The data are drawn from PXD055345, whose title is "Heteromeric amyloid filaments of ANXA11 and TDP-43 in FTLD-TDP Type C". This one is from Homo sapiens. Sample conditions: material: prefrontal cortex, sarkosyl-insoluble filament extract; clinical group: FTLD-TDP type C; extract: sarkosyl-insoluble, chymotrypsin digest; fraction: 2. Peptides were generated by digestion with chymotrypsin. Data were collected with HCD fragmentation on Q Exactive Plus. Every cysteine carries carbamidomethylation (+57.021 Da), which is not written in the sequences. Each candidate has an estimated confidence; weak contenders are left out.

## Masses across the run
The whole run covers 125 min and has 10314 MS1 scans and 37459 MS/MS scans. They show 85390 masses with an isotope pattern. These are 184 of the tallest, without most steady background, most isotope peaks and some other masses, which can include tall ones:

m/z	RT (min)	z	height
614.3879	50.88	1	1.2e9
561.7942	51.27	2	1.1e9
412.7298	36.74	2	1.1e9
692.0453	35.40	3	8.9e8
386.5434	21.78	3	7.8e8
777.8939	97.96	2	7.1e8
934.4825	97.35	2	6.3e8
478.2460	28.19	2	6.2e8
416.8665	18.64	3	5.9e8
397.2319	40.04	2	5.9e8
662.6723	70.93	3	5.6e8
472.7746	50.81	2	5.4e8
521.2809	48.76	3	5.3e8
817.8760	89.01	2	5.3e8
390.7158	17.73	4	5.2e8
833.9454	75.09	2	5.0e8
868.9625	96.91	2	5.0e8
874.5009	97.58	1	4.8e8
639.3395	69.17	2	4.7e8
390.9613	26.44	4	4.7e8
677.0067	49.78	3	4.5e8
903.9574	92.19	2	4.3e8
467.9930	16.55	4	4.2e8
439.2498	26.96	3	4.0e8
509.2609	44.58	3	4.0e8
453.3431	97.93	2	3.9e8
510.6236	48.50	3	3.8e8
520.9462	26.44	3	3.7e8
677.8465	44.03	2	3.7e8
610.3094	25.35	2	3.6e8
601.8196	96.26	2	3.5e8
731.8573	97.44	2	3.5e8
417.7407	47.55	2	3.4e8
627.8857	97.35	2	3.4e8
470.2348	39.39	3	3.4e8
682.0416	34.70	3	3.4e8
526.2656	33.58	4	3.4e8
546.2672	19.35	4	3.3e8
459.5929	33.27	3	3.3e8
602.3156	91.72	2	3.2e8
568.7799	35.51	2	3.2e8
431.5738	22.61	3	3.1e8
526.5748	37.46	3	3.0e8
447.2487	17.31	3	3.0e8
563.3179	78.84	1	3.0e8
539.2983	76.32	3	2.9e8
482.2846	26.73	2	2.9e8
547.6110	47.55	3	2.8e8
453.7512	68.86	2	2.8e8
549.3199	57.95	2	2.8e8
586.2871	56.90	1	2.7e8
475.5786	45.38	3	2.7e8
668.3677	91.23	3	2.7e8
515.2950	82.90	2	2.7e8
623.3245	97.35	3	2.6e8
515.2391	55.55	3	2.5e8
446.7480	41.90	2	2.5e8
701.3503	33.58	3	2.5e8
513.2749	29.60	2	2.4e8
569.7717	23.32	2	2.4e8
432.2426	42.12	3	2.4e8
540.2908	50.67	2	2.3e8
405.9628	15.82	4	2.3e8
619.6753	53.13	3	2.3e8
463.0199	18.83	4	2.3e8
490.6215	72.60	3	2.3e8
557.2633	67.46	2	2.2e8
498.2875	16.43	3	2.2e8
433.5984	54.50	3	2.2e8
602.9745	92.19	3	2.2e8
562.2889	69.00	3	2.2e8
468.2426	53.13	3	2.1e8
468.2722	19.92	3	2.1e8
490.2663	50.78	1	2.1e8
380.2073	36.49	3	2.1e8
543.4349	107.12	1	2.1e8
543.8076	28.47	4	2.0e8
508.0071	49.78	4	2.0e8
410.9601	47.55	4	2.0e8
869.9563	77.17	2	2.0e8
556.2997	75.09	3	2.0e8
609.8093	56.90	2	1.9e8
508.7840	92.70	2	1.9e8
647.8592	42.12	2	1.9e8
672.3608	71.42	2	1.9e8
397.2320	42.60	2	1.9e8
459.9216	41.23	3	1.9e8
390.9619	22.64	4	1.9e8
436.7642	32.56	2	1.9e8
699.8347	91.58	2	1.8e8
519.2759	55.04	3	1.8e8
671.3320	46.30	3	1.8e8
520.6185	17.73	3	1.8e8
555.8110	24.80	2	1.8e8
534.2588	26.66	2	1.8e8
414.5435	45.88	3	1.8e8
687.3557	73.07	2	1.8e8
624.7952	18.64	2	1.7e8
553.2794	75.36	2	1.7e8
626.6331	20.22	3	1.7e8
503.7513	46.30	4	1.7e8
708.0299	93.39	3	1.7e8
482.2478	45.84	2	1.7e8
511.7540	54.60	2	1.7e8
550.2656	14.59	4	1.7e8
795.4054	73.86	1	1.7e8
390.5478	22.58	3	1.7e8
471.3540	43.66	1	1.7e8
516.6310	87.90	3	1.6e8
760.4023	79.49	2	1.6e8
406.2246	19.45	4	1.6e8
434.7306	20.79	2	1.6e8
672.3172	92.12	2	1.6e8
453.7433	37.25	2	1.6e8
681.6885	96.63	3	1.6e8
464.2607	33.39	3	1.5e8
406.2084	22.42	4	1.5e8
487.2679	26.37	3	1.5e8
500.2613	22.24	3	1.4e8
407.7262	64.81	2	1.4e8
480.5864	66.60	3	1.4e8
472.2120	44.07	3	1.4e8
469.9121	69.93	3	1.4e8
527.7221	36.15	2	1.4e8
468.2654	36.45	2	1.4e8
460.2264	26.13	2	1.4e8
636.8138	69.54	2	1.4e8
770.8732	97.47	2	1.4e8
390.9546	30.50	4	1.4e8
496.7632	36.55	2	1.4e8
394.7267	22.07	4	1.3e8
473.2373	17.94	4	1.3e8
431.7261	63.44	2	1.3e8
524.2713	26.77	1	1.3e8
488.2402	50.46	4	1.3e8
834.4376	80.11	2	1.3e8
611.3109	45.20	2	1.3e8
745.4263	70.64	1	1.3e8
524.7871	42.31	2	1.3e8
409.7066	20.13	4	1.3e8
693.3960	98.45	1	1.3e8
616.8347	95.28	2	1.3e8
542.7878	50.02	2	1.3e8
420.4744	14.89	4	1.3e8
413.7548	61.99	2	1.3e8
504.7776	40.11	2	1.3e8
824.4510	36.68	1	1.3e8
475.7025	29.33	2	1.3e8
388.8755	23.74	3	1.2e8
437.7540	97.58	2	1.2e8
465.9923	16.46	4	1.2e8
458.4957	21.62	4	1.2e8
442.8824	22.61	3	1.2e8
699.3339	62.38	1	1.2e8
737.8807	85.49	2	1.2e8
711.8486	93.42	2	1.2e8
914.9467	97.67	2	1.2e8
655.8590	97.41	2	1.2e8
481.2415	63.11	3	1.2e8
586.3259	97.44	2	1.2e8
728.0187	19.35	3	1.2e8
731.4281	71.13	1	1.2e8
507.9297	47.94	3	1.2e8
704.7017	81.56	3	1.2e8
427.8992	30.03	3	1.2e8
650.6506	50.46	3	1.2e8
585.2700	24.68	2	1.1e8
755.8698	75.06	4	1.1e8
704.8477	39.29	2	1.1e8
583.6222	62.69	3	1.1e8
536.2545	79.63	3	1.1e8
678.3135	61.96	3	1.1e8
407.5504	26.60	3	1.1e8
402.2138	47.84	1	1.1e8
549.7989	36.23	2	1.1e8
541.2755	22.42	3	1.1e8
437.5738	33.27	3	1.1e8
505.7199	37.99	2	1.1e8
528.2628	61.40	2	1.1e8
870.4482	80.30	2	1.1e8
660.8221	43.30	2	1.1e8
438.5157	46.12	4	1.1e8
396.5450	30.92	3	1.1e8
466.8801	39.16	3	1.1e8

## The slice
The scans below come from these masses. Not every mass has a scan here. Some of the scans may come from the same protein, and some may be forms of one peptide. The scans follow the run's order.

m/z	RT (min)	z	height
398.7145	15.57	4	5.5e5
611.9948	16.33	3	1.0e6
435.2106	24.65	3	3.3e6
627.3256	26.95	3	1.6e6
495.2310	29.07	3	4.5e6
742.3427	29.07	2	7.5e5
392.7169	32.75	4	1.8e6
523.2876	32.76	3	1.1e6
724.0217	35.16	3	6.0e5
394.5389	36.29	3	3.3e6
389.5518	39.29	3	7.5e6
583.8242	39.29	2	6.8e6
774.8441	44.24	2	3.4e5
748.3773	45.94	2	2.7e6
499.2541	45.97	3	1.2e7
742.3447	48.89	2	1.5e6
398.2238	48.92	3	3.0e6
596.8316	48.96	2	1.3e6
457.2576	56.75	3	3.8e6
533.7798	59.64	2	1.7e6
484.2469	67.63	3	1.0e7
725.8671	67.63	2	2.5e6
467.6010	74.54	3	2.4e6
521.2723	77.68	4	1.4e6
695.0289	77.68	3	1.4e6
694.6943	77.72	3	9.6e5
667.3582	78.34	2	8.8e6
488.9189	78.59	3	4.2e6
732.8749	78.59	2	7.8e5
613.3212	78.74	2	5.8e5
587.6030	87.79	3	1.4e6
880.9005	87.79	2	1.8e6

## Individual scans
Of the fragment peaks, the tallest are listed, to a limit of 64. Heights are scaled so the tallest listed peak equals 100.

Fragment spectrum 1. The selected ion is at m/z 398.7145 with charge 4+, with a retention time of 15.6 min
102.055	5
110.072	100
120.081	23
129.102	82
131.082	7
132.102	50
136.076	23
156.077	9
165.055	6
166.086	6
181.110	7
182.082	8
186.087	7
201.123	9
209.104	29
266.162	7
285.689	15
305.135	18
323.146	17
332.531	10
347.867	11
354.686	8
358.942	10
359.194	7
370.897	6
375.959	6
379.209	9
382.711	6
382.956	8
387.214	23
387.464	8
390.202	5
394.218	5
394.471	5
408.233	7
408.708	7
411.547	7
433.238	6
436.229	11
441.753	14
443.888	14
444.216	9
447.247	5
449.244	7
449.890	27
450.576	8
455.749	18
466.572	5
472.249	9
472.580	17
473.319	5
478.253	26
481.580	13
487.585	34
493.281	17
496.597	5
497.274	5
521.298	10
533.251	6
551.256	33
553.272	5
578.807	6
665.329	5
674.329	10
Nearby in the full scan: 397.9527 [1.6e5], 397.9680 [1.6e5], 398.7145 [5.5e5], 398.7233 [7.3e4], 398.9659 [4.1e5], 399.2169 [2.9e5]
Likeliest peptide: HANIDHKCKKDIL - 0.99
Matched peaks:
| m/z | ion |
|---|---|
| 132.102 | y1 +L |
| 521.298 | y8^2 |
| 347.867 | y8^3 |
| 578.807 | y9^2 +D |
| 209.104 | b2 +HA |
| 323.146 | b3 +N |
| 436.229 | b4 +I |
| 551.256 | b5 +D |
| 408.708 | b7^2 +HK |
| 411.547 | b10^3 +CKK |
| 674.329 | b11^2 +D |
| 449.890 | b11^3 |
| 487.585 | b12^3 +I |
| 305.135 | b3-H2O |
| 533.251 | b5-H2O |
| 665.329 | b11-H2O^2 |
| 181.110 | a2 |
| 408.233 | a4 |
| 186.087 | internal AN |
| 266.162 | internal HK |
| 110.072 | imm(H) |

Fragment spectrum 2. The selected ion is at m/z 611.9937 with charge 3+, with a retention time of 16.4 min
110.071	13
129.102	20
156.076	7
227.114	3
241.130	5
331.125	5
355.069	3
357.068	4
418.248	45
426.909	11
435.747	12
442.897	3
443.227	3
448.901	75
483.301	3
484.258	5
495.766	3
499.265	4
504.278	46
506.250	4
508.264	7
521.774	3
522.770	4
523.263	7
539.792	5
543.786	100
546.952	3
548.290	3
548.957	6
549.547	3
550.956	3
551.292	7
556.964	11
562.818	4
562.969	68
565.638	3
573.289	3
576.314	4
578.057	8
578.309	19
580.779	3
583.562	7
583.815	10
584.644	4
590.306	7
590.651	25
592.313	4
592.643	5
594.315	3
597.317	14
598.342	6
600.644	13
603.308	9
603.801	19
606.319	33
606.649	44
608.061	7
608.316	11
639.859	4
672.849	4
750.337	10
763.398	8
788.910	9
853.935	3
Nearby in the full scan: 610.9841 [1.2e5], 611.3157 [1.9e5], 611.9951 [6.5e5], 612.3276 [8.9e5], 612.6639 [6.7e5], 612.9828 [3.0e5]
Likeliest peptide: TRLQQENERKGTARF - 0.90
Matched peaks:
| m/z | ion |
|---|---|
| 551.292 | y5 |
| 418.248 | y7^2 +RK |
| 539.792 | y9^2 +NE |
| 788.910 | y13^2 |
| 578.309 | y14^3 +R |
| 241.130 | b2-NH3 |
| 606.319 | prec-NH3^3 |
| 606.649 | prec-NH3^3 13C |

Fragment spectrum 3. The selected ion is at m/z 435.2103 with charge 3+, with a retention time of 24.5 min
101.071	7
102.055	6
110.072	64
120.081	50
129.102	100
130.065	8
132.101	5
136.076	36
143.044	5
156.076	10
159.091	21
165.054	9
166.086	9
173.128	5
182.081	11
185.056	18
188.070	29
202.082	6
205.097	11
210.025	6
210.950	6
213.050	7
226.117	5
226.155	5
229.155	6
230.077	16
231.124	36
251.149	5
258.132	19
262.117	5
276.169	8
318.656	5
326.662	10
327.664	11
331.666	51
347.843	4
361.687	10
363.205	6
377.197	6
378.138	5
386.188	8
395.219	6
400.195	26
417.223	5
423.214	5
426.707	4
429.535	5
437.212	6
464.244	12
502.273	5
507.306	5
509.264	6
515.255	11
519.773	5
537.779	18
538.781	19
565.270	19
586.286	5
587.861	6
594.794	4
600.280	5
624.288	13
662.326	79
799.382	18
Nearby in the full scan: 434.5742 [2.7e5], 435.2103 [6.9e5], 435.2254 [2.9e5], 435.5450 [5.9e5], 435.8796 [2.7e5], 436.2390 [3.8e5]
Likeliest peptide: DNFKHPQRDF - 0.99
Matched peaks:
| m/z | ion |
|---|---|
| 166.086 | y1 +F |
| 437.212 | y3 +RD |
| 565.270 | y4 +Q |
| 662.326 | y5 +P |
| 331.666 | y5^2 |
| 799.382 | y6 +H |
| 400.195 | y6^2 |
| 464.244 | y7^2 +K |
| 537.779 | y8^2 +F |
| 594.794 | y9^2 +N |
| 230.077 | b2 +DN |
| 586.286 | y9-NH3^2 |
| 213.050 | b2-NH3 |
| 624.288 | b5-H2O |
| 202.082 | a2 |
| 429.535 | prec-NH3^3 |
| 226.117 | internal PQ |
| 262.117 | internal NF |
| 276.169 | internal FK |
| 101.071 | imm(Q) |
| 110.072 | imm(H) |
| 120.081 | imm(F) |

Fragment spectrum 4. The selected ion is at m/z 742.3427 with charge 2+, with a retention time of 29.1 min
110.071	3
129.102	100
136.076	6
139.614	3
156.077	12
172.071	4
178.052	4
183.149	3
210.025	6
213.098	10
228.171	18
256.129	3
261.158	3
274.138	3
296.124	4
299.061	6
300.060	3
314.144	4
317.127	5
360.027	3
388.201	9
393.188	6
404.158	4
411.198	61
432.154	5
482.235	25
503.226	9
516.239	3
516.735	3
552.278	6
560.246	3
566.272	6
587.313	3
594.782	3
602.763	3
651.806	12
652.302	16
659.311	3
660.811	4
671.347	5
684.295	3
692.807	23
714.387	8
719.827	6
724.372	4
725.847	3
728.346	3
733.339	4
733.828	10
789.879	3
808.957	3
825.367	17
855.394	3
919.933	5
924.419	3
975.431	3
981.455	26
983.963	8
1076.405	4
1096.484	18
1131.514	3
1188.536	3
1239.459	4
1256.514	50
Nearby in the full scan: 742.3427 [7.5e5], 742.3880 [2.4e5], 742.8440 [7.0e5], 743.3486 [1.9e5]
Likeliest peptide: VKCDGVGRCVGNY - 0.99
Matched peaks:
| m/z | ion |
|---|---|
| 296.124 | y2 +NY |
| 825.367 | y7 |
| 981.455 | y9 +GV |
| 1096.484 | y10 +D |
| 1256.514 | y11 +C |
| 692.807 | y12^2 +K |
| 228.171 | b2 +VK |
| 388.201 | b3 +C |
| 503.226 | b4 +D |
| 560.246 | b5 +G |
| 659.311 | b6 +V |
| 516.735 | b9^2 +GRC |
| 566.272 | b10^2 +V |
| 594.782 | b11^2 +G |
| 651.806 | b12^2 +N |
| 684.295 | y12-NH3^2 |
| 733.339 | prec-H2O^2 |
| 733.828 | prec-NH3^2 |
| 317.127 | internal CVG |
| 404.158 | internal KCD |
| 432.154 | internal CDGV |
| 136.076 | imm(Y) |
| 652.302 | b12^2 13C |

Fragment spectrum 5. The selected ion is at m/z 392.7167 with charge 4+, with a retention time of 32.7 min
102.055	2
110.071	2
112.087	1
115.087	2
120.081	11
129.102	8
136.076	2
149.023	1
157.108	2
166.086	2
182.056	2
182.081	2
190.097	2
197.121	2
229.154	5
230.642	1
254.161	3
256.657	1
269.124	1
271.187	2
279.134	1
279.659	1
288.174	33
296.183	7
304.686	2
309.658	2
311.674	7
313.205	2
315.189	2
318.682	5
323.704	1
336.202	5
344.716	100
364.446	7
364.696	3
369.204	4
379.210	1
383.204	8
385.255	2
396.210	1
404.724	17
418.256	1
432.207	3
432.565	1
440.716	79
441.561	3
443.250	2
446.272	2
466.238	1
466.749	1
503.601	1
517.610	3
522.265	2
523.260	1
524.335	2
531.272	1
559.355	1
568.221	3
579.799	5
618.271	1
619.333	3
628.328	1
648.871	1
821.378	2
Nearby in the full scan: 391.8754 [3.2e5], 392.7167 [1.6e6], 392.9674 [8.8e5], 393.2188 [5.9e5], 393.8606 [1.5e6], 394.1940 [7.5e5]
Likeliest peptide: RRPPEEDFRRPL - 0.99
Matched peaks:
| m/z | ion |
|---|---|
| 229.154 | y2 +PL |
| 385.255 | y3 +R |
| 344.716 | y5^2 +FR |
| 466.749 | y7^2 +ED |
| 531.272 | y8^2 +E |
| 579.799 | y9^2 +P |
| 628.328 | y10^2 +P |
| 157.108 | b2^2 +RR |
| 254.161 | b4^2 +PP |
| 318.682 | b5^2 +E |
| 383.204 | b6^2 +E |
| 440.716 | b7^2 +D |
| 524.335 | y4-NH3 |
| 336.202 | y5-NH3^2 |
| 522.265 | y8-H2O^2 |
| 296.183 | b2-NH3 |
| 197.121 | b3-NH3^2 |
| 619.333 | b5-NH3 |
| 432.207 | b7-NH3^2 |
| 568.221 | internal PPEED |
| 102.055 | imm(E) |
| 112.087 | imm(R-NH3) |
| 120.081 | imm(F) |

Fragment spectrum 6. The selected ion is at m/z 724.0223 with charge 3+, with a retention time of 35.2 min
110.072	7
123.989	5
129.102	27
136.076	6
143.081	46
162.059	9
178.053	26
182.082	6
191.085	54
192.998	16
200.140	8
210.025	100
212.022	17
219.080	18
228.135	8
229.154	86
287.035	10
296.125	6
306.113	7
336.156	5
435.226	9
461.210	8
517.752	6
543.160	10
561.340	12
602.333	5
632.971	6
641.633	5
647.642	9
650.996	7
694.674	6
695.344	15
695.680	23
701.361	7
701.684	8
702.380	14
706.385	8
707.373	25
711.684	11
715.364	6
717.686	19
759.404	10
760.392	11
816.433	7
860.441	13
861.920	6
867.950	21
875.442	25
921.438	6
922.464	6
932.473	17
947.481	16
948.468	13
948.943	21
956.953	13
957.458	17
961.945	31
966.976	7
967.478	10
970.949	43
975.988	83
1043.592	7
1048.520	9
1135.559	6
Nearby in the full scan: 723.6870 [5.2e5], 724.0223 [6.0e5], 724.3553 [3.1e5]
Likeliest peptide: SMSESKRDLSTSTSREGTPL as its M+1 isotope - 0.99
Matched peaks:
| m/z | ion |
|---|---|
| 229.154 | y2 +PL |
| 759.404 | y7 |
| 860.441 | y8 +T |
| 947.481 | y9 +S |
| 1048.520 | y10 +T |
| 1135.559 | y11 +S |
| 760.392 | y14^2 +RDL |
| 867.950 | y16^2 +SK |
| 932.473 | y17^2 +E |
| 975.988 | y18^2 +S |
| 650.996 | y18^3 |
| 694.674 | y19^3 +M |
| 219.080 | b2 +SM |
| 306.113 | b3 +S |
| 461.210 | b8^2 |
| 517.752 | b9^2 +L |
| 970.949 | b18^2 |
| 966.976 | y18-H2O^2 |
| 967.478 | y18-NH3^2 |
| 961.945 | b18-H2O^2 |
| 191.085 | a2 |
| 717.686 | prec-H2O^3 |

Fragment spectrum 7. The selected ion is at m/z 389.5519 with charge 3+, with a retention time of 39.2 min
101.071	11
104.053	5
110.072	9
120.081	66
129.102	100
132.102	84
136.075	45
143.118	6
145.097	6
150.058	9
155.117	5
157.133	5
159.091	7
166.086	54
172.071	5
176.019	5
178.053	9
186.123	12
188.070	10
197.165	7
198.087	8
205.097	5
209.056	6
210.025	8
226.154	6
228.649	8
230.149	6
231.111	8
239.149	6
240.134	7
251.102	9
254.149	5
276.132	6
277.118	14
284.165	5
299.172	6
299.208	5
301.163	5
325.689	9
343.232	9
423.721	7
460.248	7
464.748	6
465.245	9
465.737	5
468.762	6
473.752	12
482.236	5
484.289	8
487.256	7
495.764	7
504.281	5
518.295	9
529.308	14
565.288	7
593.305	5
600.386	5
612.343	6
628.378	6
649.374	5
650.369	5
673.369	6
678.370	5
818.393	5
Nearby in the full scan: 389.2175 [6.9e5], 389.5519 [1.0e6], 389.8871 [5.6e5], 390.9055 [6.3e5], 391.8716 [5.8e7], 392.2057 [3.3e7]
Likeliest peptide: KTLKDYNTAL - 0.90
Matched peaks:
| m/z | ion |
|---|---|
| 132.102 | y1 +L |
| 230.149 | b2 +KT |
| 343.232 | b3 +L |
| 460.248 | y8-H2O^2 |
| 423.721 | b7-NH3^2 |
| 473.752 | b8-H2O^2 |
| 136.075 | imm(Y) |

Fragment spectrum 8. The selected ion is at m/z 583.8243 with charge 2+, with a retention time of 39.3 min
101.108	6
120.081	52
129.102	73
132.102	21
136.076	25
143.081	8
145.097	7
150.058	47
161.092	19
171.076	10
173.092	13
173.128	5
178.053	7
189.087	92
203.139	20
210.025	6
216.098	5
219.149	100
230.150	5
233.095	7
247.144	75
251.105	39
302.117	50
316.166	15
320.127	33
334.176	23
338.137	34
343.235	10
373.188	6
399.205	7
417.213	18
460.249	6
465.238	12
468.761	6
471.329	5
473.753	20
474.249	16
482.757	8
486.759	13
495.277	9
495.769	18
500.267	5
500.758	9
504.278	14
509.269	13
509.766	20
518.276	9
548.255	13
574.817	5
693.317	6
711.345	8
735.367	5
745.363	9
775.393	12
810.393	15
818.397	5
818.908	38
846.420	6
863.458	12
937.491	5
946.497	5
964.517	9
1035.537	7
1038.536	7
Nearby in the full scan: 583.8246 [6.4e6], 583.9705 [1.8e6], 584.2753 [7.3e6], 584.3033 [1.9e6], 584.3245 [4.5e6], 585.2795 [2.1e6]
The same neutral mass as scan 7, at another charge and at about the same time. Shared peaks include that scan's b2, b3 and y1.
Likeliest peptide: KTLKDYNTAL - 0.99
Matched peaks:
| m/z | ion |
|---|---|
| 132.102 | y1 +L |
| 203.139 | y2 +A |
| 937.491 | y8 |
| 1038.536 | y9 +T |
| 230.150 | b2 +KT |
| 343.235 | b3 +L |
| 471.329 | b4 +K |
| 863.458 | b7 +DYN |
| 964.517 | b8 +T |
| 482.757 | b8^2 |
| 1035.537 | b9 +A |
| 518.276 | b9^2 |
| 460.249 | y8-H2O^2 |
| 846.420 | b7-NH3 |
| 946.497 | b8-H2O |
| 473.753 | b8-H2O^2 |
| 474.249 | b8-NH3^2 |
| 509.269 | b9-H2O^2 |
| 509.766 | b9-NH3^2 |
| 101.108 | a1 |
| 574.817 | prec-H2O^2 |
| 136.076 | imm(Y) |

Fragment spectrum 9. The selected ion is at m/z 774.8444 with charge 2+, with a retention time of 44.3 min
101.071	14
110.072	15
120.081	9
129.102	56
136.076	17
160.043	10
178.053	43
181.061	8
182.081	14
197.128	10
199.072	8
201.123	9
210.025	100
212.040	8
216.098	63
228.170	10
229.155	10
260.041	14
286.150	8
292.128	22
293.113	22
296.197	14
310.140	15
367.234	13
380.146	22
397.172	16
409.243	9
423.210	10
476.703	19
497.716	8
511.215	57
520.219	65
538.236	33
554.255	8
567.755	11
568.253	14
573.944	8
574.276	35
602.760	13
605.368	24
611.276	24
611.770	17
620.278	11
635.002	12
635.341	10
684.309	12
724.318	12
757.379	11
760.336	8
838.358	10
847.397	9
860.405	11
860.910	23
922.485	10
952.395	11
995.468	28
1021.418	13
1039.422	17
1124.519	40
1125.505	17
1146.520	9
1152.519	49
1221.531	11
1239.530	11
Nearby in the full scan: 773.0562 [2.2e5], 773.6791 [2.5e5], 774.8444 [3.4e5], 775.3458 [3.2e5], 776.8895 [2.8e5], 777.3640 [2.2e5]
Likeliest peptide: REHDWNNSISQY - 0.99
Matched peaks:
| m/z | ion |
|---|---|
| 182.081 | y1 +Y |
| 310.140 | y2 +Q |
| 397.172 | y3 +S |
| 286.150 | b2 +RE |
| 423.210 | b3 +H |
| 538.236 | b4 +D |
| 724.318 | b5 +W |
| 838.358 | b6 +N |
| 952.395 | b7 +N |
| 476.703 | b7^2 |
| 1039.422 | b8 +S |
| 520.219 | b8^2 |
| 1152.519 | b9 +I |
| 1239.530 | b10 +S |
| 620.278 | b10^2 |
| 684.309 | b11^2 +Q |
| 292.128 | y2-H2O |
| 293.113 | y2-NH3 |
| 380.146 | y3-NH3 |
| 1021.418 | b8-H2O |
| 511.215 | b8-H2O^2 |
| 567.755 | b9-H2O^2 |
| 568.253 | b9-NH3^2 |
| 1221.531 | b10-H2O |
| 611.276 | b10-H2O^2 |
| 611.770 | b10-NH3^2 |
| 1124.519 | a9 |
| 201.123 | internal SI |
| 216.098 | internal SQ |
| 101.071 | imm(Q) |
| 110.072 | imm(H) |
| 136.076 | imm(Y) |

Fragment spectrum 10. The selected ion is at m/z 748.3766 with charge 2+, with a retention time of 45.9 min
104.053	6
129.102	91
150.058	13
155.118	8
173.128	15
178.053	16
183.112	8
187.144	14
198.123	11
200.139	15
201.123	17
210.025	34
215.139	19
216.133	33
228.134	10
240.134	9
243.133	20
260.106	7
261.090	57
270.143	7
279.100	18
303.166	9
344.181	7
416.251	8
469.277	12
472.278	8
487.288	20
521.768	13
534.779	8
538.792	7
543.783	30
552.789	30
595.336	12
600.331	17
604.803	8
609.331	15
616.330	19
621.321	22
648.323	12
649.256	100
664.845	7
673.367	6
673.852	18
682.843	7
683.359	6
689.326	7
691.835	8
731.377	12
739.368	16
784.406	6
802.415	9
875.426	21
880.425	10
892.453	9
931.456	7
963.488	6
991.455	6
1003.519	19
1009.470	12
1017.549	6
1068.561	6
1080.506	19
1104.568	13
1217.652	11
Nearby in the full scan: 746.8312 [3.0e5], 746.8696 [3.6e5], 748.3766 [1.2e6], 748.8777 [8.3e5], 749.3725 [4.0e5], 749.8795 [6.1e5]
Likeliest peptide: LSSKAEMQKTIEM - 0.99
Matched peaks:
| m/z | ion |
|---|---|
| 150.058 | y1 +M |
| 279.100 | y2 +E |
| 621.321 | y5 +KTI |
| 880.425 | y7 +MQ |
| 1009.470 | y8 +E |
| 1080.506 | y9 +A |
| 604.803 | y10^2 +K |
| 648.323 | y11^2 +S |
| 691.835 | y12^2 +S |
| 201.123 | b2 +LS |
| 416.251 | b4 +SK |
| 487.288 | b5 +A |
| 616.330 | b6 +E |
| 875.426 | b8 +MQ |
| 1003.519 | b9 +K |
| 1104.568 | b10 +T |
| 552.789 | b10^2 |
| 1217.652 | b11 +I |
| 609.331 | b11^2 |
| 673.852 | b12^2 +E |
| 261.090 | y2-H2O |
| 731.377 | y6-H2O |
| 991.455 | y8-H2O |
| 183.112 | b2-H2O |
| 270.143 | b3-H2O |
| 469.277 | b5-H2O |
| 543.783 | b10-H2O^2 |
| 600.331 | b11-H2O^2 |
| 664.845 | b12-H2O^2 |
| 173.128 | a2 |
| 739.368 | prec-H2O^2 |
| 187.144 | internal TI-CO |
| 198.123 | internal SK-H2O |
| 200.139 | internal KA |
| 215.139 | internal TI |
| 216.133 | internal SK |
| 243.133 | internal IE |
| 260.106 | internal MQ |
| 303.166 | internal SSK |
| 344.181 | internal TIE |
| 472.278 | internal KTIE |
| 104.053 | imm(M) |

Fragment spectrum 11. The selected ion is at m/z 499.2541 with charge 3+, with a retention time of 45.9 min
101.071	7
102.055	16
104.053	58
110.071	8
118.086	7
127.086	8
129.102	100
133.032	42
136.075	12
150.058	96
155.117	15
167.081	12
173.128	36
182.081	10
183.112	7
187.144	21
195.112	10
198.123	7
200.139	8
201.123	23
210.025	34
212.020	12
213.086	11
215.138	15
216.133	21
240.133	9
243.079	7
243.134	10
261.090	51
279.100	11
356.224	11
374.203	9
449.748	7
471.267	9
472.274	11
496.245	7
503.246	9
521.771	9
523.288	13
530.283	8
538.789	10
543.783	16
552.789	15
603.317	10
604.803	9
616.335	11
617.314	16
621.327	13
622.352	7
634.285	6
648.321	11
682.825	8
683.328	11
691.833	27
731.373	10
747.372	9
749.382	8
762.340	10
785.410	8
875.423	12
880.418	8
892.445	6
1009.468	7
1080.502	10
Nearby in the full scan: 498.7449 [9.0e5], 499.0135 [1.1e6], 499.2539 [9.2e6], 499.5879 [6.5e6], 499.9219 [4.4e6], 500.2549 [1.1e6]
Same neutral mass as scan 10, at another charge and at about the same time. Recurring here: scan 10's y2, y5, y7, y8, y9, y10^2, y11^2 and y12^2.
Likeliest peptide: LSSKAEMQKTIEM - 0.99
Matched peaks:
| m/z | ion |
|---|---|
| 150.058 | y1 +M |
| 279.100 | y2 +E |
| 621.327 | y5 +KTI |
| 749.382 | y6 +Q |
| 880.418 | y7 +M |
| 1009.468 | y8 +E |
| 1080.502 | y9 +A |
| 604.803 | y10^2 +K |
| 648.321 | y11^2 +S |
| 691.833 | y12^2 +S |
| 201.123 | b2 +LS |
| 616.335 | b6 |
| 747.372 | b7 +M |
| 875.423 | b8 +Q |
| 552.789 | b10^2 +KT |
| 261.090 | y2-H2O |
| 603.317 | y5-H2O |
| 731.373 | y6-H2O |
| 682.825 | y12-H2O^2 |
| 683.328 | y12-NH3^2 |
| 183.112 | b2-H2O |
| 543.783 | b10-H2O^2 |
| 173.128 | a2 |
| 187.144 | internal TI-CO |
| 198.123 | internal SK-H2O |
| 200.139 | internal KA |
| 215.138 | internal TI |
| 216.133 | internal SK |
| 243.134 | internal IE |
| 374.203 | internal SSKA |
| 472.274 | internal KTIE |
| 101.071 | imm(Q) |
| 102.055 | imm(E) |
| 104.053 | imm(M) |

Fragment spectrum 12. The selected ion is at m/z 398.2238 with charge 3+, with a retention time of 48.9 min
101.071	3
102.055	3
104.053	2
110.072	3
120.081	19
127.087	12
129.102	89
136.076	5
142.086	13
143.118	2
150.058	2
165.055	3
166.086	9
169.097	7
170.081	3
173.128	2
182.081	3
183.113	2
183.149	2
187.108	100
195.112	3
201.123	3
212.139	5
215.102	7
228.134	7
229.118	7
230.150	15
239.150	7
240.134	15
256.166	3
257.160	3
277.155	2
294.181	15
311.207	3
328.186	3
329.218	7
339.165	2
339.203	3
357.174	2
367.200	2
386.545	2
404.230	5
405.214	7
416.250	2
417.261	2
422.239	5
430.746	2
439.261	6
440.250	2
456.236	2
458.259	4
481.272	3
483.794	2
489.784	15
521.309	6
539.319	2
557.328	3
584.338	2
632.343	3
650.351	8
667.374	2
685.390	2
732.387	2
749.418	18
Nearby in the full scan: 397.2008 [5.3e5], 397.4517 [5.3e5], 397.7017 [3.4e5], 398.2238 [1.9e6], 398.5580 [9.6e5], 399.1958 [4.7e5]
Likeliest peptide: DVTKVEVQKF - 0.99
Matched peaks:
| m/z | ion |
|---|---|
| 166.086 | y1 +F |
| 294.181 | y2 +K |
| 422.239 | y3 +Q |
| 521.309 | y4 +V |
| 650.351 | y5 +E |
| 749.418 | y6 +V |
| 439.261 | y7^2 +K |
| 489.784 | y8^2 +T |
| 539.319 | y9^2 +V |
| 215.102 | b2 +DV |
| 277.155 | y2-NH3 |
| 404.230 | y3-H2O |
| 405.214 | y3-NH3 |
| 632.343 | y5-H2O |
| 732.387 | y6-NH3 |
| 430.746 | y7-NH3^2 |
| 481.272 | y8-NH3^2 |
| 187.108 | a2 |
| 173.128 | internal VT-CO |
| 183.113 | internal VT-H2O |
| 201.123 | internal VT |
| 212.139 | internal TK-H2O |
| 228.134 | internal VQ |
| 229.118 | internal VE |
| 230.150 | internal TK |
| 257.160 | internal QK |
| 311.207 | internal VTK-H2O |
| 328.186 | internal VEV |
| 329.218 | internal VTK |
| 339.165 | internal EVQ-H2O |
| 357.174 | internal EVQ |
| 458.259 | internal TKVE |
| 101.071 | imm(Q) |
| 102.055 | imm(E) |
| 120.081 | imm(F) |

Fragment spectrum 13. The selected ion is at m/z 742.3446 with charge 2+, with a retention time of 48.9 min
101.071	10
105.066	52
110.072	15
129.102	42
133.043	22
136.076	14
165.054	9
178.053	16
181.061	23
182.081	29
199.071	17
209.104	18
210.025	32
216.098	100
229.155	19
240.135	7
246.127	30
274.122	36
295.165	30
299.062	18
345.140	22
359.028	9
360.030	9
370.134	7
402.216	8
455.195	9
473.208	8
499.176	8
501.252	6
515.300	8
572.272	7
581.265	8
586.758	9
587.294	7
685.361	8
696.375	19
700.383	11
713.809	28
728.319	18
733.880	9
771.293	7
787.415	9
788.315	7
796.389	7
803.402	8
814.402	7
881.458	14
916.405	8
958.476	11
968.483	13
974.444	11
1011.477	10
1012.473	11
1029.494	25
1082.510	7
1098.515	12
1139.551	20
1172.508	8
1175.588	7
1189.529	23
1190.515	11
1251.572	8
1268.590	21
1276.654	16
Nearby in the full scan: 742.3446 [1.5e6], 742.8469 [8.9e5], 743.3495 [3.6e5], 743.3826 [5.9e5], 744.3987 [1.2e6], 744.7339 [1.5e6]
Likeliest peptide: SQEGNSGQKLCIY - 0.99
Matched peaks:
| m/z | ion |
|---|---|
| 182.081 | y1 +Y |
| 295.165 | y2 +I |
| 455.195 | y3 +C |
| 696.375 | y5 +KL |
| 881.458 | y7 +GQ |
| 968.483 | y8 +S |
| 1139.551 | y10 +GN |
| 1268.590 | y11 +E |
| 216.098 | b2 +SQ |
| 345.140 | b3 +E |
| 788.315 | b8 |
| 916.405 | b9 +K |
| 1029.494 | b10 +L |
| 1189.529 | b11 +C |
| 1251.572 | y11-NH3 |
| 199.071 | b2-NH3 |
| 499.176 | b5-NH3 |
| 771.293 | b8-NH3 |
| 1011.477 | b10-H2O |
| 1012.473 | b10-NH3 |
| 1172.508 | b11-NH3 |
| 586.758 | b11-NH3^2 |
| 246.127 | internal LC-CO |
| 274.122 | internal LC |
| 402.216 | internal KLC |
| 515.300 | internal KLCI |
| 101.071 | imm(Q) |
| 133.043 | imm(C(cam)) |
| 136.076 | imm(Y) |

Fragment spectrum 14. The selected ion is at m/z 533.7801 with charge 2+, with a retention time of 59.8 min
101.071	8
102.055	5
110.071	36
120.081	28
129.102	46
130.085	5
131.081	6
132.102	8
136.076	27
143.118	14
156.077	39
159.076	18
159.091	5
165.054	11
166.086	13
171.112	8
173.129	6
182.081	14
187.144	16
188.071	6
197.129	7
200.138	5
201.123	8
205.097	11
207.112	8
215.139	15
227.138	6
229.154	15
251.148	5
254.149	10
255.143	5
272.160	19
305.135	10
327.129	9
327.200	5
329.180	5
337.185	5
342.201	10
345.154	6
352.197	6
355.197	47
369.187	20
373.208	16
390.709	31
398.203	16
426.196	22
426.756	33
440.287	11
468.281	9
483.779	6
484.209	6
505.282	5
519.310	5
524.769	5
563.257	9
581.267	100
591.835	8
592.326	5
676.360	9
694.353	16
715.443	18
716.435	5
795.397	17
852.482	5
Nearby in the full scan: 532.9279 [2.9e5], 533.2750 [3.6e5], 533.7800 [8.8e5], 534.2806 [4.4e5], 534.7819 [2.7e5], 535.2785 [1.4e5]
Likeliest peptide: TGLTIPDGGVH - 0.99
Matched peaks:
| m/z | ion |
|---|---|
| 156.077 | y1 +H |
| 255.143 | y2 +V |
| 369.187 | y4 +GG |
| 484.209 | y5 +D |
| 581.267 | y6 +P |
| 694.353 | y7 +I |
| 795.397 | y8 +T |
| 398.203 | y8^2 |
| 159.076 | b2 +TG |
| 272.160 | b3 +L |
| 373.208 | b4 +T |
| 563.257 | y6-H2O |
| 254.149 | b3-H2O |
| 355.197 | b4-H2O |
| 468.281 | b5-H2O |
| 131.081 | a2 |
| 524.769 | prec-H2O^2 |
| 143.118 | internal GL-CO |
| 171.112 | internal GL |
| 187.144 | internal LT-CO |
| 197.129 | internal LT-H2O |
| 215.139 | internal LT |
| 327.129 | internal PDGG |
| 426.196 | internal PDGGV |
| 110.071 | imm(H) |

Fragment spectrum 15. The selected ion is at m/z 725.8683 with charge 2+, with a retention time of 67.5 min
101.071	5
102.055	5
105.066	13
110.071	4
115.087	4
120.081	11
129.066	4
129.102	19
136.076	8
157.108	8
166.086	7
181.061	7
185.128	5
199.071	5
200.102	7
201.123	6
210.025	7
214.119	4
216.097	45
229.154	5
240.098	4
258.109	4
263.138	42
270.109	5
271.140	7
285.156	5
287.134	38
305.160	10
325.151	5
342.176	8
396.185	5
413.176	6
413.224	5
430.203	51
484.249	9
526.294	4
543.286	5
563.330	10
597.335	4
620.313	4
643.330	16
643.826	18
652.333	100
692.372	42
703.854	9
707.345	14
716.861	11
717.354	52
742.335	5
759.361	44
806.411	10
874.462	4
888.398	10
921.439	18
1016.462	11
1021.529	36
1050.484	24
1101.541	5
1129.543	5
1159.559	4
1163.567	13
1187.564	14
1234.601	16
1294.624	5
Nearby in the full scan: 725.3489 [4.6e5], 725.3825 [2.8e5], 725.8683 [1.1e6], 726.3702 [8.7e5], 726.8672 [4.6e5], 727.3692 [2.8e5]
Likeliest peptide: RGTDLTDEQIRF - 0.99
Matched peaks:
| m/z | ion |
|---|---|
| 166.086 | y1 +F |
| 563.330 | y4 +QIR |
| 692.372 | y5 +E |
| 1021.529 | y8 +LTD |
| 1294.624 | y11 +GTD |
| 430.203 | b4 |
| 543.286 | b5 +L |
| 759.361 | b7 +TD |
| 888.398 | b8 +E |
| 1016.462 | b9 +Q |
| 1129.543 | b10 +I |
| 643.330 | b11^2 +R |
| 305.160 | y2-NH3 |
| 413.176 | b4-NH3 |
| 742.335 | b7-NH3 |
| 716.861 | prec-H2O^2 |
| 717.354 | prec-NH3^2 |
| 101.071 | imm(Q) |
| 102.055 | imm(E) |
| 120.081 | imm(F) |

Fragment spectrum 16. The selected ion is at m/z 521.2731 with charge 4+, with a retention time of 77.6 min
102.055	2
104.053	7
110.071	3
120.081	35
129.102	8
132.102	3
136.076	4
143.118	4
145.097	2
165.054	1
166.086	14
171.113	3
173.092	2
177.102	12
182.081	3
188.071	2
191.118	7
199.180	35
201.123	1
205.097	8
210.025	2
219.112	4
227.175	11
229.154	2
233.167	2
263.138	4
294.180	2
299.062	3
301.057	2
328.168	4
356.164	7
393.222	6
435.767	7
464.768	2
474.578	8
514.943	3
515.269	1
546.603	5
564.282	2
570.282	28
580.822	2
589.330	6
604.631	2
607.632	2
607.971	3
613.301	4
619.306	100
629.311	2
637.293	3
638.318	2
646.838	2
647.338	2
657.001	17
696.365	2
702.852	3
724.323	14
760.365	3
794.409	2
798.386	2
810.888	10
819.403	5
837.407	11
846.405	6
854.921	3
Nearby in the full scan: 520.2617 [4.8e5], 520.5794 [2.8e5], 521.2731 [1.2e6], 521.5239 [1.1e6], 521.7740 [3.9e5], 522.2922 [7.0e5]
Likeliest peptide: IIFATDEDARRAISRSGGF - 0.99
Matched peaks:
| m/z | ion |
|---|---|
| 166.086 | y1 +F |
| 794.409 | y8 |
| 589.330 | y11^2 +ARR |
| 393.222 | y11^3 |
| 646.838 | y12^2 +D |
| 474.578 | y13^3 +E |
| 819.403 | y15^2 +TD |
| 546.603 | y15^3 |
| 854.921 | y16^2 +A |
| 570.282 | y16^3 |
| 619.306 | y17^3 +F |
| 657.001 | y18^3 +I |
| 227.175 | b2 +II |
| 205.097 | y2-H2O |
| 580.822 | y11-NH3^2 |
| 702.852 | y13-NH3^2 |
| 760.365 | y14-NH3^2 |
| 810.888 | y15-NH3^2 |
| 846.405 | y16-NH3^2 |
| 199.180 | a2 |
| 145.097 | internal AT-CO |
| 173.092 | internal AT |
| 191.118 | internal FA-CO |
| 201.123 | internal IS |
| 219.112 | internal FA |
| 102.055 | imm(E) |
| 120.081 | imm(F) |
| 647.338 | y12^2 13C |

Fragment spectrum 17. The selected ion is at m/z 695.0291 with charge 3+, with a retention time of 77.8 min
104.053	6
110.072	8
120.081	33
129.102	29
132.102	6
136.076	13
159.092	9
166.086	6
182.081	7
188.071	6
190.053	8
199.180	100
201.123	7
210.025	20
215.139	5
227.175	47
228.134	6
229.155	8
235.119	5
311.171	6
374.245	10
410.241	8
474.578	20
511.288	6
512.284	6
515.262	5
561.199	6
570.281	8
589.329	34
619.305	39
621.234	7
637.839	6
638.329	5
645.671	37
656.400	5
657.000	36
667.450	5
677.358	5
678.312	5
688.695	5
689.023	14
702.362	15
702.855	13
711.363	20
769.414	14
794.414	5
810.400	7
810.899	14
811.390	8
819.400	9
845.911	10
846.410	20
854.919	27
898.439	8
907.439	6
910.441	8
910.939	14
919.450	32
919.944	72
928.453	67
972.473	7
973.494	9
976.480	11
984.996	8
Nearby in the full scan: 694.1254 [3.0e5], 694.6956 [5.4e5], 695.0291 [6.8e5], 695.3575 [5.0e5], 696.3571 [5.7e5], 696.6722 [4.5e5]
Likeliest peptide: IIFATDEDARRAISRSGGF as its M+1 isotope - 0.99
Matched peaks:
| m/z | ion |
|---|---|
| 166.086 | y1 +F |
| 794.414 | y8 |
| 589.329 | y11^2 +ARR |
| 711.363 | y13^2 +ED |
| 819.400 | y15^2 +TD |
| 854.919 | y16^2 +A |
| 570.281 | y16^3 |
| 928.453 | y17^2 +F |
| 619.305 | y17^3 |
| 984.996 | y18^2 +I |
| 657.000 | y18^3 |
| 227.175 | b2 +II |
| 374.245 | b3 +F |
| 637.839 | y12-H2O^2 |
| 638.329 | y12-NH3^2 |
| 702.362 | y13-H2O^2 |
| 702.855 | y13-NH3^2 |
| 810.400 | y15-H2O^2 |
| 845.911 | y16-H2O^2 |
| 846.410 | y16-NH3^2 |
| 919.450 | y17-H2O^2 |
| 919.944 | y17-NH3^2 |
| 199.180 | a2 |
| 688.695 | prec-H2O^3 |
| 689.023 | prec-NH3^3 |
| 201.123 | internal IS |
| 120.081 | imm(F) |
| 810.899 | y15-H2O^2 13C |

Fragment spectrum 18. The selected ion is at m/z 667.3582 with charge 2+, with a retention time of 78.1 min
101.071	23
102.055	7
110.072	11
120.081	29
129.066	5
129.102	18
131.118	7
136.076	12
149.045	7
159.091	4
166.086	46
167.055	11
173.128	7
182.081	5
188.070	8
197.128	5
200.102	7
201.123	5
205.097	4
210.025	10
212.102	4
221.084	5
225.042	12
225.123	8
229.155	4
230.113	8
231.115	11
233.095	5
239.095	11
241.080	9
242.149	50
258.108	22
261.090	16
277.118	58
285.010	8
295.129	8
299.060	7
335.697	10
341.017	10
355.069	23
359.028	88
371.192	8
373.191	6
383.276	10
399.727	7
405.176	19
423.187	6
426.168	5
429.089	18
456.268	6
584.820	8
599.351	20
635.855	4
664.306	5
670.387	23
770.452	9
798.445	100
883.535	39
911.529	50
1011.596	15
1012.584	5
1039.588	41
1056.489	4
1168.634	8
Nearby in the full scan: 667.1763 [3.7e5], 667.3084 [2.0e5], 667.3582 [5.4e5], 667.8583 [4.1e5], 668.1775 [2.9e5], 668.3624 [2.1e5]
Likeliest peptide: RLISEAQIQEF - 0.99
Matched peaks:
| m/z | ion |
|---|---|
| 166.086 | y1 +F |
| 295.129 | y2 +E |
| 423.187 | y3 +Q |
| 383.276 | b3 +RLI |
| 599.351 | b5 +SE |
| 670.387 | b6 +A |
| 335.697 | b6^2 |
| 798.445 | b7 +Q |
| 399.727 | b7^2 |
| 911.529 | b8 +I |
| 456.268 | b8^2 |
| 1039.588 | b9 +Q |
| 1168.634 | b10 +E |
| 584.820 | b10^2 |
| 277.118 | y2-H2O |
| 405.176 | y3-H2O |
| 770.452 | a7 |
| 883.535 | a8 |
| 1011.596 | a9 |
| 173.128 | internal IS-CO |
| 200.102 | internal AQ |
| 201.123 | internal IS |
| 230.113 | internal QE-CO |
| 242.149 | internal QI |
| 258.108 | internal QE |
| 371.192 | internal IQE |
| 101.071 | imm(Q) |
| 102.055 | imm(E) |
| 120.081 | imm(F) |

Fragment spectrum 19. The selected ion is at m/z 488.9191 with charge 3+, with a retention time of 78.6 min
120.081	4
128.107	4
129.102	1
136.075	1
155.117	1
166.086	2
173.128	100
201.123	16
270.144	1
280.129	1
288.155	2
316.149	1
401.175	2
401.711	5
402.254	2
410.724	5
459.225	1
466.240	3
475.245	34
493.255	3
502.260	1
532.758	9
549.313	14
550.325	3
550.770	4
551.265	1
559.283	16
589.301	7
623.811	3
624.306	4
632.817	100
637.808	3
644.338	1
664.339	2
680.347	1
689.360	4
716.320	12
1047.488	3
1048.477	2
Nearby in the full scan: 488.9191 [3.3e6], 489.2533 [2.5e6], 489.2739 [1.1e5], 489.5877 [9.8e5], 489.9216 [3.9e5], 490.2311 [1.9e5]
Likeliest peptide: SLSIDERDLRNF - 0.99
Matched peaks:
| m/z | ion |
|---|---|
| 166.086 | y1 +F |
| 280.129 | y2 +N |
| 549.313 | y4 +LR |
| 664.339 | y5 +D |
| 410.724 | y6^2 +R |
| 475.245 | y7^2 +E |
| 532.758 | y8^2 +D |
| 589.301 | y9^2 +I |
| 632.817 | y10^2 +S |
| 689.360 | y11^2 +L |
| 201.123 | b2 +SL |
| 288.155 | b3 +S |
| 466.240 | y7-H2O^2 |
| 1047.488 | y8-NH3 |
| 623.811 | y10-H2O^2 |
| 624.306 | y10-NH3^2 |
| 680.347 | y11-H2O^2 |
| 270.144 | b3-H2O |
| 173.128 | a2 |
| 316.149 | internal SID |
| 401.175 | internal DER |
| 120.081 | imm(F) |

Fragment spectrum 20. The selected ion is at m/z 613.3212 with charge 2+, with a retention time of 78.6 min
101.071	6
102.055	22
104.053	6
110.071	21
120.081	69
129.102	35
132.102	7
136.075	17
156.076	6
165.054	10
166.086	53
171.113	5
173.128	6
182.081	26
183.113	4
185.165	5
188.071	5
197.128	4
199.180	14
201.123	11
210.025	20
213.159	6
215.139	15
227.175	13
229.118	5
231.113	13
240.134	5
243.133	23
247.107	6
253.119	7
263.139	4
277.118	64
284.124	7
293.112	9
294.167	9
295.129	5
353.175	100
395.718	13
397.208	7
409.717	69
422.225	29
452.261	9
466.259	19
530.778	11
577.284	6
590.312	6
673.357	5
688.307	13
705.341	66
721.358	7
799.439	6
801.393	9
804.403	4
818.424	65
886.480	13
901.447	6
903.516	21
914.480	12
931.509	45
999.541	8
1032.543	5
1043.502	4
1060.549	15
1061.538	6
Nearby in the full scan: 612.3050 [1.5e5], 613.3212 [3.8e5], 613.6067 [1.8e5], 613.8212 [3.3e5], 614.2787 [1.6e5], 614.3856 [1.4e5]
Likeliest peptide: RHQPADLLEF - 0.99
Matched peaks:
| m/z | ion |
|---|---|
| 166.086 | y1 +F |
| 295.129 | y2 +E |
| 294.167 | b2 +RH |
| 422.225 | b3 +Q |
| 590.312 | b5 +PA |
| 705.341 | b6 +D |
| 353.175 | b6^2 |
| 818.424 | b7 +L |
| 409.717 | b7^2 |
| 931.509 | b8 +L |
| 466.259 | b8^2 |
| 1060.549 | b9 +E |
| 530.778 | b9^2 |
| 277.118 | y2-H2O |
| 801.393 | b7-NH3 |
| 914.480 | b8-NH3 |
| 903.516 | a8 |
| 199.180 | internal LL-CO |
| 201.123 | internal DL-CO |
| 215.139 | internal LE-CO |
| 227.175 | internal LL |
| 229.118 | internal DL |
| 243.133 | internal LE |
| 284.124 | internal PAD |
| 397.208 | internal PADL |
| 101.071 | imm(Q) |
| 102.055 | imm(E) |
| 110.071 | imm(H) |
| 120.081 | imm(F) |

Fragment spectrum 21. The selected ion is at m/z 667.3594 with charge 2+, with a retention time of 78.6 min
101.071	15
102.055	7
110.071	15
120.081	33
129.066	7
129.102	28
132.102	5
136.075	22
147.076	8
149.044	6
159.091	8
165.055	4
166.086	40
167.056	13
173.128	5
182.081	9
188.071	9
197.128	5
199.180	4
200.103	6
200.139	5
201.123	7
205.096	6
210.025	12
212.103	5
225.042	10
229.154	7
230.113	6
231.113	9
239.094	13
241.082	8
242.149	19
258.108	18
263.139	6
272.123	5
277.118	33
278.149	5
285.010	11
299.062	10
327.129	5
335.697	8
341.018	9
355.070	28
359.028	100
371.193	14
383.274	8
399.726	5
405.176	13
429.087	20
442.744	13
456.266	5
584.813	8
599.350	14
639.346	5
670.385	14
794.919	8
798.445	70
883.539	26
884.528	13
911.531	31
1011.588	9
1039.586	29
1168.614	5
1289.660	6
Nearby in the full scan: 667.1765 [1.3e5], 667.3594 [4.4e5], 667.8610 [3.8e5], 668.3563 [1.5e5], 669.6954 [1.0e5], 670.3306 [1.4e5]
Same precursor as scan 18. Recurring here: that scan's b7, b7^2, b8, b8^2, b9, b10, b10^2 and y1.
Likeliest peptide: RLISEAQIQEF - 0.99
Matched peaks:
| m/z | ion |
|---|---|
| 166.086 | y1 +F |
| 383.274 | b3 +RLI |
| 599.350 | b5 +SE |
| 670.385 | b6 +A |
| 335.697 | b6^2 |
| 798.445 | b7 +Q |
| 399.726 | b7^2 |
| 911.531 | b8 +I |
| 456.266 | b8^2 |
| 1039.586 | b9 +Q |
| 1168.614 | b10 +E |
| 584.813 | b10^2 |
| 277.118 | y2-H2O |
| 405.176 | y3-H2O |
| 883.539 | a8 |
| 1011.588 | a9 |
| 371.193 | internal IQE |
| 101.071 | imm(Q) |
| 102.055 | imm(E) |
| 120.081 | imm(F) |

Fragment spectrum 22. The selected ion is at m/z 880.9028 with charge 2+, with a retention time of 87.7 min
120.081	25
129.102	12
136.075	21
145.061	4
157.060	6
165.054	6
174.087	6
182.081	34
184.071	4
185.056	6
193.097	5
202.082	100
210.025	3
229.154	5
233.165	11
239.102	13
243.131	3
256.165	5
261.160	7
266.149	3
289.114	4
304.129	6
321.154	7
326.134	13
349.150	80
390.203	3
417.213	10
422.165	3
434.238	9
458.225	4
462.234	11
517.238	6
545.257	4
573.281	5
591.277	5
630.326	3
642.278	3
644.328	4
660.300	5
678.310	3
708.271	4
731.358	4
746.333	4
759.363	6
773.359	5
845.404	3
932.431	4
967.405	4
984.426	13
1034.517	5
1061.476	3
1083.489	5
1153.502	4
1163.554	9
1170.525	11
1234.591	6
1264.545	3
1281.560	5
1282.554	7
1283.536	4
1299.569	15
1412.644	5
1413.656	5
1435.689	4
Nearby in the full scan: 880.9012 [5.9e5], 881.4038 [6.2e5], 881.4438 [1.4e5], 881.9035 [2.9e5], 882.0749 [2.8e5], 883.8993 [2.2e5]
Likeliest peptide: SNFIESVKEEASNSGY - 0.99
Matched peaks:
| m/z | ion |
|---|---|
| 182.081 | y1 +Y |
| 239.102 | y2 +G |
| 326.134 | y3 +S |
| 984.426 | y9 |
| 1083.489 | y10 +V |
| 1170.525 | y11 +S |
| 1299.569 | y12 +E |
| 1412.644 | y13 +I |
| 202.082 | b2 +SN |
| 349.150 | b3 +F |
| 462.234 | b4 +I |
| 591.277 | b5 +E |
| 678.310 | b6 +S |
| 1034.517 | b9 +VKE |
| 1163.554 | b10 +E |
| 1234.591 | b11 +A |
| 422.165 | y4-H2O |
| 967.405 | y9-NH3 |
| 1153.502 | y11-NH3 |
| 1281.560 | y12-H2O |
| 184.071 | b2-H2O |
| 185.056 | b2-NH3 |
| 660.300 | b6-H2O |
| 759.363 | b7-H2O |
| 573.281 | b10-H2O^2 |
| 174.087 | a2 |
| 321.154 | a3 |
| 434.238 | a4 |
| 145.061 | internal SG |
| 233.165 | internal FI-CO |
| 261.160 | internal FI |
| 289.114 | internal SNS |
| 390.203 | internal FIE |
| 458.225 | internal KEEA |
| 120.081 | imm(F) |
| 136.075 | imm(Y) |
| 1282.554 | y12-H2O 13C |
| 1413.656 | y13 13C |

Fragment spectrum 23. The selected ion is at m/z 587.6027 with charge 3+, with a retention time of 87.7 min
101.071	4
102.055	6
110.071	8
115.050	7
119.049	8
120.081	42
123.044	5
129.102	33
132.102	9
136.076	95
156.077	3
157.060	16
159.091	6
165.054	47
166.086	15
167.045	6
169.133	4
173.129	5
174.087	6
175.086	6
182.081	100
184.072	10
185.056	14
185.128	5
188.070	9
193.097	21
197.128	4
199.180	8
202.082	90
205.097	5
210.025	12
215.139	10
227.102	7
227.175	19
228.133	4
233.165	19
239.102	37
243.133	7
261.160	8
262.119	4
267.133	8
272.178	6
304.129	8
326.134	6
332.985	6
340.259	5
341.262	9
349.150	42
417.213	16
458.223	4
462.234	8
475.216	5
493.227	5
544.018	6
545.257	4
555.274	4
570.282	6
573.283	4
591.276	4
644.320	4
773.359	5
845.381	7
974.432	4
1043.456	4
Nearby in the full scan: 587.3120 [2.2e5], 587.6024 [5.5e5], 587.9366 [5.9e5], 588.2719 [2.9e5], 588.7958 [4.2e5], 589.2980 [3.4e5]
Same neutral mass as scan 22, at another charge and at about the same time. The peaks in common include scan 22's b2, b3, b4, b5, y1, y2 and y3.
Likeliest peptide: SNFIESVKEEASNSGY - 0.90
Matched peaks:
| m/z | ion |
|---|---|
| 182.081 | y1 +Y |
| 239.102 | y2 +G |
| 326.134 | y3 +S |
| 202.082 | b2 +SN |
| 349.150 | b3 +F |
| 462.234 | b4 +I |
| 591.276 | b5 +E |
| 184.072 | b2-H2O |
| 185.056 | b2-NH3 |
| 174.087 | a2 |
| 215.139 | internal IE-CO |
| 233.165 | internal FI-CO |
| 243.133 | internal IE |
| 261.160 | internal FI |
| 262.119 | internal NF |
| 458.223 | internal KEEA |
| 102.055 | imm(E) |
| 120.081 | imm(F) |
| 136.076 | imm(Y) |

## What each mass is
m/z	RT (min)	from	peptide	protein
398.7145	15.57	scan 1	HANIDHKCKKDIL	ZC3H7A
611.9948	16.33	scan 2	TRLQQENERKGTARF	PRKAR2B
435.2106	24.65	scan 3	DNFKHPQRDF	RBM12B
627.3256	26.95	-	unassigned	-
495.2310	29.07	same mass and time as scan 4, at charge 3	VKCDGVGRCVGNY	PRKAR2B
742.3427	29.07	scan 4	VKCDGVGRCVGNY	PRKAR2B
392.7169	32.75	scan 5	RRPPEEDFRRPL	RBM12B
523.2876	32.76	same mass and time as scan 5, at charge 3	RRPPEEDFRRPL	RBM12B
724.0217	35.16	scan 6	SMSESKRDLSTSTSREGTPL as its M+1 isotope	ZC3H7A
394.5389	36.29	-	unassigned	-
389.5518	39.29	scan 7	KTLKDYNTAL	RBM12B
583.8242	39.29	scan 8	KTLKDYNTAL	RBM12B
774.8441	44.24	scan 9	REHDWNNSISQY	ZC3H7A
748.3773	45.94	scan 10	LSSKAEMQKTIEM	RBM12B
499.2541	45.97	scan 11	LSSKAEMQKTIEM	RBM12B
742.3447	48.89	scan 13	SQEGNSGQKLCIY	RBM12B
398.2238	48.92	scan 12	DVTKVEVQKF	RBM12B
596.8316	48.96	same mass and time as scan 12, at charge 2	DVTKVEVQKF	RBM12B
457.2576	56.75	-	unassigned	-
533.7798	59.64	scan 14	TGLTIPDGGVH	RBM12B
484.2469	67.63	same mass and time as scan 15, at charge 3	RGTDLTDEQIRF	RBM12B
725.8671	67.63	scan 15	RGTDLTDEQIRF	RBM12B
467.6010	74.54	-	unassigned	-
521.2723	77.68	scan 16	IIFATDEDARRAISRSGGF	RBM12B
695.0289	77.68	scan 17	IIFATDEDARRAISRSGGF as its M+1 isotope	RBM12B
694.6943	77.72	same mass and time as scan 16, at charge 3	IIFATDEDARRAISRSGGF	RBM12B
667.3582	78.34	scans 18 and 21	RLISEAQIQEF	RBM12B
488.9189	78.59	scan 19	SLSIDERDLRNF	RBM12B
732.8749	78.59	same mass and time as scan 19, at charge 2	SLSIDERDLRNF	RBM12B
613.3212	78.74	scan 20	RHQPADLLEF	PRKAR2B
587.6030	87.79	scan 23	SNFIESVKEEASNSGY	RBM12B
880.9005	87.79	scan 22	SNFIESVKEEASNSGY	RBM12B

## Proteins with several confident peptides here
- Scans 1, 6 and 9: 3 peptides of Zinc finger CCCH domain-containing protein 7A (ZC3H7A, Q8IWR0). These scans cover residues 55-66, 363-382 and 463-475 of its 971 residues.
- Scans 2, 4 and 20: 3 peptides of cAMP-dependent protein kinase type II-beta regulatory subunit (PRKAR2B, P31323). These scans cover residues 22-31, 37-51 and 203-215 of its 418 residues.
- Scans 3, 5, 7, 8, 10, 11, 12, 13, 14, 15, 16, 17, 18, 19, 21, 22 and 23: 12 peptides of RNA-binding protein 12B (RBM12B, Q8IXT5). These scans cover residues 24-34, 45-63, 73-85, 107-122, 292-303, 305-316, 332-341, 391-403, 410-419, 473-483, 538-547 and 676-687 of its 1001 residues.